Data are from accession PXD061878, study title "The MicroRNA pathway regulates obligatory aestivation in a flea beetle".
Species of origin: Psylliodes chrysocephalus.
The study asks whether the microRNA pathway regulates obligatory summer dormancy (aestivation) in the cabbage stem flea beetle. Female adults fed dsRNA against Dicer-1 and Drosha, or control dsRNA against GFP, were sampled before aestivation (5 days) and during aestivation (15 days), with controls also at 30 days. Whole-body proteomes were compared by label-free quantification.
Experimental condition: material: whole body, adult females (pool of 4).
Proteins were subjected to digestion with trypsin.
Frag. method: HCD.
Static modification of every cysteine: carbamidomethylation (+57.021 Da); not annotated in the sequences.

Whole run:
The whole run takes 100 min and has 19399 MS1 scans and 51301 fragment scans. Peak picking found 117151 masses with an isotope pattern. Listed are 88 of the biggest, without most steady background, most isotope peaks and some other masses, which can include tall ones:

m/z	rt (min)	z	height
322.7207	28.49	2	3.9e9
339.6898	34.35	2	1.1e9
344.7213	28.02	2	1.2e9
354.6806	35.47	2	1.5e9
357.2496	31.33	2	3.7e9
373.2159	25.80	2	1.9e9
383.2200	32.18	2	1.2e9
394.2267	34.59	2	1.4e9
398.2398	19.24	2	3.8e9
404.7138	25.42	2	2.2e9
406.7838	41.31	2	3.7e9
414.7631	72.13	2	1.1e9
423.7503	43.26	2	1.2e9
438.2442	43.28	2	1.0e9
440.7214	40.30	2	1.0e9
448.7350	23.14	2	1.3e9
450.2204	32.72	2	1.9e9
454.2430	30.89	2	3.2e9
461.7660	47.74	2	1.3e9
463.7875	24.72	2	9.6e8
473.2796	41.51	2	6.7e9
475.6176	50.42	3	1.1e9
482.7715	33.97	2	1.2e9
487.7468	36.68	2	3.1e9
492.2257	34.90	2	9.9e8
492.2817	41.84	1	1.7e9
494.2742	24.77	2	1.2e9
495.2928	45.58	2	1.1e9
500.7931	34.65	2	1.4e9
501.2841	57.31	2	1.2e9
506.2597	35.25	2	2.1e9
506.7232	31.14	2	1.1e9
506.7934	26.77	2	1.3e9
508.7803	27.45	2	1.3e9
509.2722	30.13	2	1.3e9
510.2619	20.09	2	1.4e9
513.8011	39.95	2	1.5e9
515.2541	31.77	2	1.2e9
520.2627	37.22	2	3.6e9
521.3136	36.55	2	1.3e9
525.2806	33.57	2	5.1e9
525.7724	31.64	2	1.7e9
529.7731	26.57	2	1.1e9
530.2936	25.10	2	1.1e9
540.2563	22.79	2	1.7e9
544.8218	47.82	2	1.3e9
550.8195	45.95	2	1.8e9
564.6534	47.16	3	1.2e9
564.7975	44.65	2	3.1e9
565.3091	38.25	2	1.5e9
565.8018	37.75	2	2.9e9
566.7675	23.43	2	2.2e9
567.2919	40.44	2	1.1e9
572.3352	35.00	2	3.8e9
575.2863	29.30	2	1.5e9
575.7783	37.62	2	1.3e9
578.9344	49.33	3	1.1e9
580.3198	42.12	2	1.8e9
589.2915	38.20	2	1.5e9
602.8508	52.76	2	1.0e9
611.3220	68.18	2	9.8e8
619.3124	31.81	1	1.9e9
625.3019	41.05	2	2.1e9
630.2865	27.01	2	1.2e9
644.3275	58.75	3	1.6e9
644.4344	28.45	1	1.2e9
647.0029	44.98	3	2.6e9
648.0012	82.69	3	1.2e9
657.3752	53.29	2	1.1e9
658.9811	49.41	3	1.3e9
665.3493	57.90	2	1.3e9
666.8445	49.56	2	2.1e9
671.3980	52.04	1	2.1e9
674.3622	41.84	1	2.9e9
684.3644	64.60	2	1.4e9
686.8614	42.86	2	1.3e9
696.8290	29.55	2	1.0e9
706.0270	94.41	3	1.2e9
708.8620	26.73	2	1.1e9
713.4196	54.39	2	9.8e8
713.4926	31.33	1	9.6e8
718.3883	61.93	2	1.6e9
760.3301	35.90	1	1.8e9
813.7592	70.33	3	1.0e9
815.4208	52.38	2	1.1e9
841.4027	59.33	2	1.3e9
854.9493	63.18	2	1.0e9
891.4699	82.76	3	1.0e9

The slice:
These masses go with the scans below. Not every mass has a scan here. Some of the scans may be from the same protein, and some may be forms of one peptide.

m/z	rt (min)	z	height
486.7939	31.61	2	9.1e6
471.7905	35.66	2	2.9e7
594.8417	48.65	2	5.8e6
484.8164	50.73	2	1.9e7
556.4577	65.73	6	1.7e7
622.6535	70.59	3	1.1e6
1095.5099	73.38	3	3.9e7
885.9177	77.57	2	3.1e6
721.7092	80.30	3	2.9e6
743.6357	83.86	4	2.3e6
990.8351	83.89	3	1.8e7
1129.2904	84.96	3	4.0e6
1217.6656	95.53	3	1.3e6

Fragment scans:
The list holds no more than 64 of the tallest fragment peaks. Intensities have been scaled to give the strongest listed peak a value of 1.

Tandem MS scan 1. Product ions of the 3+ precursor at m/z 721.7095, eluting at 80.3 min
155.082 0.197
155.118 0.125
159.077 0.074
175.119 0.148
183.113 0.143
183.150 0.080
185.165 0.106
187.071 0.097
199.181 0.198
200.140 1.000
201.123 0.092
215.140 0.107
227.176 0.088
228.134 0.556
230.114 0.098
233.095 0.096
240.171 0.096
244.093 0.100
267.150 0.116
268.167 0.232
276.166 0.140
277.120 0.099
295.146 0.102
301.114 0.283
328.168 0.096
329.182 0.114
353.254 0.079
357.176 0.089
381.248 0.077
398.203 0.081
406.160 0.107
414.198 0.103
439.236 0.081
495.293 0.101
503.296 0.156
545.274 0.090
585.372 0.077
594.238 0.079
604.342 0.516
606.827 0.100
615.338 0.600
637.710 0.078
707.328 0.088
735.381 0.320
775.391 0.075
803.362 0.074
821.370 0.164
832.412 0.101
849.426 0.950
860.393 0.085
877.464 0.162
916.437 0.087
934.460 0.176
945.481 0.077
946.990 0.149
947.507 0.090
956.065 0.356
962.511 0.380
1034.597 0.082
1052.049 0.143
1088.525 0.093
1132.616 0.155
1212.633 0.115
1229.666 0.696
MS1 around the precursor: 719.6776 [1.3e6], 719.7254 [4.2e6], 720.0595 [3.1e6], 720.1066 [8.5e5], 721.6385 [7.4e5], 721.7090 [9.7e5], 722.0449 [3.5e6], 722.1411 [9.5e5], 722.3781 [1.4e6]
Rank 1: NITSFEELPGLLNMTNITR
Assignment confidence: high
Peak labels:
a2	200.140
y7	849.426
y11	1229.666
y11^2+	615.338
b2	228.134
y5	604.342
y8	962.511
y6	735.381
int(LPG)	268.167
int(LL-CO)	199.181
int(PG)	155.082
b8	934.460
b7	821.370
y4	503.296
y10	1132.616
y1	175.119
y2	276.166
y11-NH3	1212.633
b3	329.182
int(IT)	215.140
int(FEE)	406.160
int(PGLLN)	495.293
y11-NH3^2+	606.827
int(FE)	277.120
int(MT)	233.095
b10	1088.525
b5-H2O	545.274
int(LL)	227.176
b8-H2O	916.437
b4-H2O	398.203
int(LPGL)	381.248
y8-NH3	945.481
b7-H2O	803.362

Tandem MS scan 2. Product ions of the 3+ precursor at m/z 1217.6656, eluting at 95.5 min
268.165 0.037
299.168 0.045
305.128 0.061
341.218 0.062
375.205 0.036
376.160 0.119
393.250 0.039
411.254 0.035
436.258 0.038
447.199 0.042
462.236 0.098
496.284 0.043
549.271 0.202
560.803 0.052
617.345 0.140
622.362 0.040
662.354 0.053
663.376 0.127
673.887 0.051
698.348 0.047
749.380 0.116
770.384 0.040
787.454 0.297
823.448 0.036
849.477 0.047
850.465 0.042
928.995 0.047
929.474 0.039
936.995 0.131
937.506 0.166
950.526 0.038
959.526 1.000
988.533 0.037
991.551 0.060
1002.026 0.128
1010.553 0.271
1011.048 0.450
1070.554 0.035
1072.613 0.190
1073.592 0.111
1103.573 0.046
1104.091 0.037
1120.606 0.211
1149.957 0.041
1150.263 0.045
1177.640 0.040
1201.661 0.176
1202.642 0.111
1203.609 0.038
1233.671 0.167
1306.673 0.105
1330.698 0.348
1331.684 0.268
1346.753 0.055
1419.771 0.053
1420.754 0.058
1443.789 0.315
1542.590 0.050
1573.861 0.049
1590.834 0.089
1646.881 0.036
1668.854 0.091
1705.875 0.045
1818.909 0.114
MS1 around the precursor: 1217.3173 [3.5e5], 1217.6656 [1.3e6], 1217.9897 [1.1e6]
Rank 1: SVPPGLANLTNLEILNLANNFIEELPLSLSSMPK as its M+2 isotope
Assignment confidence: fairly high
Peak labels:
y9	959.526
y12	1330.698
y13	1443.789
y5	549.271
y10	1072.613
y11	1201.661
y18^2+	1002.026
int(NNF)	376.160
y7	749.380
y16	1818.909
y4	462.236
y14	1590.834
int(ILN)	341.218
b14	1419.771
y6	662.354
b9	849.477
int(LAN)	299.168
int(ANNF)	447.199
b7	622.362
b12	1177.640
b10	950.526
int(PGL)	268.165
b16	1646.881
y3	375.205

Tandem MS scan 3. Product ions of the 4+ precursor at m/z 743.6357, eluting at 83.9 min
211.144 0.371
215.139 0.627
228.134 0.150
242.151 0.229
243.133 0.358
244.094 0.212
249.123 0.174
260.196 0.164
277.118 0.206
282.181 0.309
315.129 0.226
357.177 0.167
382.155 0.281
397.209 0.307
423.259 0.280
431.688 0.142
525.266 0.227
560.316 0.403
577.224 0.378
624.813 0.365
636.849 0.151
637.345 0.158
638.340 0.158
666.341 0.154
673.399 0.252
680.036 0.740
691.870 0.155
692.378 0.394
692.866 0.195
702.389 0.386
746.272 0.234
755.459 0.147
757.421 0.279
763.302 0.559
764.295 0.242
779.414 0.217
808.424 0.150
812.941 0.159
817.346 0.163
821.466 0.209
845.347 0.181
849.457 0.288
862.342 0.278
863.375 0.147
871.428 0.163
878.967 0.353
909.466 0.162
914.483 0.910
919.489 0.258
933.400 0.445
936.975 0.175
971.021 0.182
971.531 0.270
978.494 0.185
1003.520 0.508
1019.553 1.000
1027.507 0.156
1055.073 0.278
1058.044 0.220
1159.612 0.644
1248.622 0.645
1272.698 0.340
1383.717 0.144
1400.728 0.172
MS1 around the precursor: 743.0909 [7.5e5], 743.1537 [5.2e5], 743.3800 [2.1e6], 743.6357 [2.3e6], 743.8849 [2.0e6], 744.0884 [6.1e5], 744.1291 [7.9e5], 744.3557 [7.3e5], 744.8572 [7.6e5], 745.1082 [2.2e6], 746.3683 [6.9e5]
Rank 1: FEGNEWVAPIADQLQLGVSHLQDYLK as its M+1 isotope
Assignment confidence: fairly high
Peak labels:
y18^2+	1019.553
y16^2+	914.483
y18^3+	680.036
y10	1159.612
b6	763.302
y8	1003.520
b8	933.400
y12-H2O^2+ 13C	692.378
b5	577.224
int(PI)	211.144
y15^2+	878.967
y11	1272.698
int(API)	282.181
int(PIAD)	397.209
y3	423.259
y13^2+	757.421
y19^2+	1055.073
y17^2+ 13C	971.531
b6-NH3	746.272
int(QL)	242.151
int(PIADQ)	525.266
int(ADQ)	315.129
int(NE)	244.094
b2	277.118
y17^2+	971.021
b7-NH3	845.347
a2	249.123
int(DQL)	357.177
y2	260.196
y14-NH3^2+	812.941
y11^2+ 13C	637.345
y12-H2O^2+	691.870
y5	666.341
y11^2+	636.849
y12-NH3	1383.717

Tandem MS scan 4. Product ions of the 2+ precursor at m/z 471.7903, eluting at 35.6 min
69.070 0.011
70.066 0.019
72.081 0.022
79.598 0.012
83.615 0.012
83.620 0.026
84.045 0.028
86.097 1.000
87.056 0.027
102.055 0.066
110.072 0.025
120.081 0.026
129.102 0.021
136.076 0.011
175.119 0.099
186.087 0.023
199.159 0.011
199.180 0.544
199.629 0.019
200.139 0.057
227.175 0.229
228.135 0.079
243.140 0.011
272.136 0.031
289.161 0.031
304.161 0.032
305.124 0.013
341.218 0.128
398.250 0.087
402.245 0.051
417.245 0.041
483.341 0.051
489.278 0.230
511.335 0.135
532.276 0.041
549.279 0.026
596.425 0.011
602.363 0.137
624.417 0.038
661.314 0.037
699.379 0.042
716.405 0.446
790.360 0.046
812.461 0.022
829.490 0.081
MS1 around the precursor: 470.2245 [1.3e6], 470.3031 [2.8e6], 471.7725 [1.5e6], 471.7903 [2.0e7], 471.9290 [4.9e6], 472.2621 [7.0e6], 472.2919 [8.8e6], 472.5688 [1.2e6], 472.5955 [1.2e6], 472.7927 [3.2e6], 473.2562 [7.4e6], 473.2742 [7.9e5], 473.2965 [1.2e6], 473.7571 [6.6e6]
Rank 1: ILNLSINR
Assignment confidence: high
Peak labels:
immonium L/I	86.097
a2	199.180
y6	716.405
y4	489.278
b2	227.175
y5	602.363
b3	341.218
y1	175.119
y7	829.490
int(LN)	228.135
int(LN-CO)	200.139
y3	402.245
y6-NH3	699.379
y2	289.161
y2-NH3	272.136
immonium N	87.056
y7-NH3	812.461
Likely co-fragmented peptide: RIQLLEEDLER/3 at m/z 471.93, with y2 304.161, b3 398.250, y3 417.245, b4 511.335, y4 532.276, b5 624.417, y5 661.314, y6 790.360

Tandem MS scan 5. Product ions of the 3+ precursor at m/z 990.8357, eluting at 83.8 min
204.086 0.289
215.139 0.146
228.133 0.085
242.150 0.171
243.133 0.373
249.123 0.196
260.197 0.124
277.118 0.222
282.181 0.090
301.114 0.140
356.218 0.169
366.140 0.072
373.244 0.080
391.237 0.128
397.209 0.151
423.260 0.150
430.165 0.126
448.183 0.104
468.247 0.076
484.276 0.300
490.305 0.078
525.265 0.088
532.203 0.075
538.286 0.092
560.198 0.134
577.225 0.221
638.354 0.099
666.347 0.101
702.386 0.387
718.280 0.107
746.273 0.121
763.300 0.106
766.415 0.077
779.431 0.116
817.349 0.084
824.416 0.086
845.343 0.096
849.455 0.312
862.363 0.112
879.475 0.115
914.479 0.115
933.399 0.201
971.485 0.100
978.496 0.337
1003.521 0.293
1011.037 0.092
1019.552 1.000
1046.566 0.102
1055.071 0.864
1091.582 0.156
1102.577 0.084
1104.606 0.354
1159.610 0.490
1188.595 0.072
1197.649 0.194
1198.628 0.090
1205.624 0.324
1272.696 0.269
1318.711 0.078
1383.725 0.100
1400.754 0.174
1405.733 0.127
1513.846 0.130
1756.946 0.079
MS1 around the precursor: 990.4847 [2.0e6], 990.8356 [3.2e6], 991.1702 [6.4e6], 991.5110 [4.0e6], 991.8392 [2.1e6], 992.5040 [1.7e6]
Rank 1: FEGNEWVAPIADQLQLGVSHLQDYLK
Assignment confidence: high
Peak labels:
y18^2+	1019.552
y19^2+	1055.071
y10	1159.610
y20^2+	1104.606
y8	1003.521
y11	1272.696
b2	277.118
b5	577.225
a2	249.123
y21^2+	1197.649
y12	1400.754
int(QL)	242.150
int(PIAD)	397.209
y3	423.260
int(EGN)	301.114
b5-NH3	560.198
y13	1513.846
y2	260.197
b6-NH3	746.273
y6	779.431
y16^2+	914.479
b6	763.300
b4	448.183
y19-NH3^2+	1046.566
y5	666.347
y12-NH3	1383.725
int(PIADQL)	638.354
b7-NH3	845.343
y4	538.286
y18-NH3^2+	1011.037
int(API)	282.181
int(PIADQ)	525.265

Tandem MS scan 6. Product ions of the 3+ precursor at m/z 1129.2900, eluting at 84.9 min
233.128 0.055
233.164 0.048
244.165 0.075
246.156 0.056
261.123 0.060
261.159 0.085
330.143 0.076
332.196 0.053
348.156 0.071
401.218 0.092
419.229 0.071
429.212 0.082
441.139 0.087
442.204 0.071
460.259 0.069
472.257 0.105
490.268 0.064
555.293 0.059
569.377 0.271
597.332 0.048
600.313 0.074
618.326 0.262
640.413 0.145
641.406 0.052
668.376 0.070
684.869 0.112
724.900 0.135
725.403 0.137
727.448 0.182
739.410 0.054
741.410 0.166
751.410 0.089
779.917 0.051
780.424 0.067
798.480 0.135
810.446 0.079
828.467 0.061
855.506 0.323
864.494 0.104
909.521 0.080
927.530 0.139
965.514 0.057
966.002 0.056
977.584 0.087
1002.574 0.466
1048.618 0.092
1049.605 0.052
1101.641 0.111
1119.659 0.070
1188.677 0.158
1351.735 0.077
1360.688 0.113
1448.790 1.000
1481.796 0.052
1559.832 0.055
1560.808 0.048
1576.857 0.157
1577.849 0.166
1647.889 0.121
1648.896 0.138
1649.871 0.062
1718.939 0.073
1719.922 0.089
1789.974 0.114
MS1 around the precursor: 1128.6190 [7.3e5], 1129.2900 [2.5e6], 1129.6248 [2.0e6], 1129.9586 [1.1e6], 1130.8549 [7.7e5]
Rank 1: FLAQSAPLVAQNQLIAAAQPYSVFGASAPLLAR as its M+2 isotope
Assignment confidence: high
Peak labels:
y14	1448.790
y10	1002.574
y9	855.506
y5	569.377
b6	618.326
y7	727.448
b15-NH3	1577.849
y12	1188.677
y15	1576.857
y6	640.413
b9	927.530
b16-NH3	1648.896
y14^2+ 13C	725.403
y8	798.480
y14^2+	724.900
y16	1647.889
y18	1789.974
y11	1101.641
b17-NH3	1719.922
b2	261.159
b9-H2O	909.521
b8-H2O	810.446
y13	1351.735
int(PYS-H2O)	330.143
b6-H2O	600.313
y17	1718.939
int(PYS)	348.156
int(AQNQ)	442.204
b4	460.259
y15-NH3^2+	780.424
b8	828.467
int(PY)	261.123
y2	246.156
int(PY-CO)	233.128
y15-NH3	1559.832
b3	332.196
b14	1481.796
y15-H2O^2+	779.917
a2	233.164

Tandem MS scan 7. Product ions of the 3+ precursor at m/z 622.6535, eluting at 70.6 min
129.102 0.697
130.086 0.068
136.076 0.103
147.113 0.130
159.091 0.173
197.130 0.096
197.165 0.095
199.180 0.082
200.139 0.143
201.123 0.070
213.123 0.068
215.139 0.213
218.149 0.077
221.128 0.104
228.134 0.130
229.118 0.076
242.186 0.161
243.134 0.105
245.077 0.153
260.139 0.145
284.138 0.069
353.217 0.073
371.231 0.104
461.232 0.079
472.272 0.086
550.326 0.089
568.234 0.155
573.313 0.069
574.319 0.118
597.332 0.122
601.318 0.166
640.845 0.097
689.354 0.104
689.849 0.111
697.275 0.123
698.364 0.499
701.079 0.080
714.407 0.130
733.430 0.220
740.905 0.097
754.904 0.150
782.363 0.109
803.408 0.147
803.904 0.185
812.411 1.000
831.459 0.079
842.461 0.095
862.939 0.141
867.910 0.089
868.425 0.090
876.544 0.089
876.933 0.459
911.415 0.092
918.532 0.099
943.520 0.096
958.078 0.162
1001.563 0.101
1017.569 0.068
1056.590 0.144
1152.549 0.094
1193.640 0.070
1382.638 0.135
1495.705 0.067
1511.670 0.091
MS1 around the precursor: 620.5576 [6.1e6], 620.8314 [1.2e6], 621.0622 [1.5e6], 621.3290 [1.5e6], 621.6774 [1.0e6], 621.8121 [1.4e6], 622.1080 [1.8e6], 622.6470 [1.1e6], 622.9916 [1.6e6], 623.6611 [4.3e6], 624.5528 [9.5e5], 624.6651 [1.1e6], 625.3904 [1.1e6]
Rank 1: unknown

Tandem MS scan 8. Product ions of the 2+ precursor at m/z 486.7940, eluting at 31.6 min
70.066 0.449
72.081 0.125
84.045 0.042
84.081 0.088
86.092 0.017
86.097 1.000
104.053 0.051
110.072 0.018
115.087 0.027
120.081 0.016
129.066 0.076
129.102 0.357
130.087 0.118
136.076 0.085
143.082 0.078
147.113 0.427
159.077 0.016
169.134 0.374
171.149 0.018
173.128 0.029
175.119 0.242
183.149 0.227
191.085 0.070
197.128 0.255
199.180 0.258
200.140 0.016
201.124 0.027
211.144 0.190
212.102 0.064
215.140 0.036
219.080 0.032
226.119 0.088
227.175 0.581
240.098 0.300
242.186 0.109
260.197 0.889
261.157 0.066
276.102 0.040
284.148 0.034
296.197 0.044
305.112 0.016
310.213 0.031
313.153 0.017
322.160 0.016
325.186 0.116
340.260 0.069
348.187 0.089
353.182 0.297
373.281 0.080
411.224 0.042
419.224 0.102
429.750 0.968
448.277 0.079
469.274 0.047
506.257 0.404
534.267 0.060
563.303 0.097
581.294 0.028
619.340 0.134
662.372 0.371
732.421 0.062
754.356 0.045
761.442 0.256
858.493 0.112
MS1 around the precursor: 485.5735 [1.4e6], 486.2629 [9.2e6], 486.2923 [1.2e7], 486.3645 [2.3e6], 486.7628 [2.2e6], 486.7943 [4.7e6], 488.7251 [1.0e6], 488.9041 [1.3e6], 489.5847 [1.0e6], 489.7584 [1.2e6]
Rank 1: unassigned

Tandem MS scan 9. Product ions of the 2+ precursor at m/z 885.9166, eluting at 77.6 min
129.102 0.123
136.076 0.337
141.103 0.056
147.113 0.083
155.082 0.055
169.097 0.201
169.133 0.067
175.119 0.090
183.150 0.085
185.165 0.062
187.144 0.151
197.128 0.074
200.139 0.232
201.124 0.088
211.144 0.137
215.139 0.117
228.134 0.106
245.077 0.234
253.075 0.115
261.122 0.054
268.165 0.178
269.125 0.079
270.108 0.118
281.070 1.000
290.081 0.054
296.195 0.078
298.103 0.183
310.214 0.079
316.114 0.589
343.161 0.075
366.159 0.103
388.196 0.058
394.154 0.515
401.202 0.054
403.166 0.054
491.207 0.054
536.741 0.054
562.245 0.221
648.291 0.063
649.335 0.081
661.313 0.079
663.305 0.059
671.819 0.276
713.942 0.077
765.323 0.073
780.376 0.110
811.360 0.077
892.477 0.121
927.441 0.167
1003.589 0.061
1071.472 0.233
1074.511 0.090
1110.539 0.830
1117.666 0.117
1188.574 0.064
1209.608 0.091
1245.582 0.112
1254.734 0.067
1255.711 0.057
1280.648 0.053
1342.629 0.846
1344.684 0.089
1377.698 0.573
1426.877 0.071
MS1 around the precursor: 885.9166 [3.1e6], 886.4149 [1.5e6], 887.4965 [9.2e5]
Rank 1: EDALPGNFFMMETLR
Assignment confidence: high
Peak labels:
y11	1342.629
b3	316.114
y11^2+	671.819
b2	245.077
b3-H2O	298.103
int(LPG)	268.165
y7	927.441
y10	1245.582
y6	780.376
y1	175.119
y8	1074.511
y5	649.335
int(PGN)	269.125
y11-NH3^2+	663.305

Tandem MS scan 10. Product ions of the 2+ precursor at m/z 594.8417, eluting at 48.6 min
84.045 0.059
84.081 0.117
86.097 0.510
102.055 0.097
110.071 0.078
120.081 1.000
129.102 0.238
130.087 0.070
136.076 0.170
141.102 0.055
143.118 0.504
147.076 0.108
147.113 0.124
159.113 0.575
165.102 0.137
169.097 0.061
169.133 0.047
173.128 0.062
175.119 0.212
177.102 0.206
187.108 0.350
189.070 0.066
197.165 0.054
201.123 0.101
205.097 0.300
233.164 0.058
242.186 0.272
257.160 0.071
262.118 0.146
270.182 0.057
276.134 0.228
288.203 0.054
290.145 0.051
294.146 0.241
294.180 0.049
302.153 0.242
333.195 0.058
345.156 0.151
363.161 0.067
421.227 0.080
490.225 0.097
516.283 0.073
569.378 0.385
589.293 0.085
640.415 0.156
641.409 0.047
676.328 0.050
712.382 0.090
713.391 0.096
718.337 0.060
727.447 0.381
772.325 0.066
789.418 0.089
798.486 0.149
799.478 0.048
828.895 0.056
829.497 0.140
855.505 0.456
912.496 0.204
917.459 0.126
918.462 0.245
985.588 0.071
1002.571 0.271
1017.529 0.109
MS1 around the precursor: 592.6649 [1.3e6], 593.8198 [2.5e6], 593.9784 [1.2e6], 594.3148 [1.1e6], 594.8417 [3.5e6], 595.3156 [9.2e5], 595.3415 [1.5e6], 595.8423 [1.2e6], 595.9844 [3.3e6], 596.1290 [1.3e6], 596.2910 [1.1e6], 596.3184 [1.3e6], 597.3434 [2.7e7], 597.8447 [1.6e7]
Rank 1: SVFGASAPLLAR
Assignment confidence: high
Peak labels:
immonium F	120.081
a2	159.113
immonium L/I	86.097
y9	855.505
y5	569.378
y7	727.447
b2	187.108
int(FG)	205.097
y10	1002.571
int(FGA)	276.134
y1	175.119
int(FG-CO)	177.102
y6	640.415
y8	798.486
b2-H2O	169.097

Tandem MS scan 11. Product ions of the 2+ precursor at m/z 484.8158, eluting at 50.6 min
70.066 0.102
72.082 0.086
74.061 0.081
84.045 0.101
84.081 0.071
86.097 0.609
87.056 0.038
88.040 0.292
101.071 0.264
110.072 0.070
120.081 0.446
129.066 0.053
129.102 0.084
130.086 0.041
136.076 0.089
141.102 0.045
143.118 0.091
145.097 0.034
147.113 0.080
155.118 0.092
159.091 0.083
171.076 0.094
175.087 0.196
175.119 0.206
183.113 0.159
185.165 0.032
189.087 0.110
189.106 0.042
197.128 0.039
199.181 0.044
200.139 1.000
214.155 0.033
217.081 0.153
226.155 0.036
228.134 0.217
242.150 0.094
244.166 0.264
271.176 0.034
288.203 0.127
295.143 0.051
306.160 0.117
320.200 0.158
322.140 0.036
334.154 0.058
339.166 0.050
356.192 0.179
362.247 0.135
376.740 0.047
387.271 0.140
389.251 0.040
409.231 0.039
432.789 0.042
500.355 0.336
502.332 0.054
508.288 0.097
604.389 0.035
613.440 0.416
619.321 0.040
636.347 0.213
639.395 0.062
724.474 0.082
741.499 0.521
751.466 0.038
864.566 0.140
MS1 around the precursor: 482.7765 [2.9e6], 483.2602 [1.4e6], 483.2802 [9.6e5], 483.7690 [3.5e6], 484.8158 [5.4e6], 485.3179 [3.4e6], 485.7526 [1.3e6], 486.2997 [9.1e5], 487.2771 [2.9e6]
Rank 1: NLQILVLR
Assignment confidence: high
Peak labels:
a2	200.139
immonium L/I	86.097
y6	741.499
y5	613.440
y4	500.355
immonium Q	101.071
b2	228.134
y1	175.119
b3	356.192
y3	387.271
y2	288.203
immonium Q-NH3	84.045
int(LQ)	242.150
immonium V	72.082
y6-NH3	724.474
b3-NH3	339.166
a1	87.056
y2-NH3	271.176
int(LQ-CO)	214.155

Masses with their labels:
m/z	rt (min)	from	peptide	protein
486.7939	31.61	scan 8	no label	-
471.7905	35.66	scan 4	ILNLSINR	Disease resistance R13L4/SHOC-2-like LRR domain-containing protein (A0A9P0CJR2)
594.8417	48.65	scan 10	SVFGASAPLLAR	Cuticle protein (A0A9P0GGE9)
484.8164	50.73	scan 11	NLQILVLR	Disease resistance R13L4/SHOC-2-like LRR domain-containing protein (A0A9P0CJR2)
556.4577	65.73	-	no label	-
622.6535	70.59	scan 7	no label	-
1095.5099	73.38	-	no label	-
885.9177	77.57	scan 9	EDALPGNFFMMETLR	Disease resistance R13L4/SHOC-2-like LRR domain-containing protein (A0A9P0CJR2)
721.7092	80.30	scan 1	NITSFEELPGLLNMTNITR	Disease resistance R13L4/SHOC-2-like LRR domain-containing protein (A0A9P0CJR2)
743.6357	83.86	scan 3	FEGNEWVAPIADQLQLGVSHLQDYLK as its M+1 isotope	Disease resistance R13L4/SHOC-2-like LRR domain-containing protein (A0A9P0CJR2)
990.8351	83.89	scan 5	FEGNEWVAPIADQLQLGVSHLQDYLK	Disease resistance R13L4/SHOC-2-like LRR domain-containing protein (A0A9P0CJR2)
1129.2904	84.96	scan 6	FLAQSAPLVAQNQLIAAAQPYSVFGASAPLLAR as its M+2 isotope	Cuticle protein (A0A9P0GGE9)
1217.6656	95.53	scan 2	SVPPGLANLTNLEILNLANNFIEELPLSLSSMPK as its M+2 isotope	Disease resistance R13L4/SHOC-2-like LRR domain-containing protein (A0A9P0CJR2)

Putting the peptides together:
- Scans 1, 2, 3, 4, 5, 9 and 11: 6 peptides of Disease resistance R13L4/SHOC-2-like LRR domain-containing protein (PSYICH_LOCUS2098, A0A9P0CJR2). These scans cover residues 25-43, 53-86, 89-96, 122-136, 157-164 and 212-237 of its 270 residues.
- Scans 6 and 10: 2 peptides of Cuticle protein (PSYICH_LOCUS9883, A0A9P0GGE9). These scans cover residues 192-224 of its 241 residues.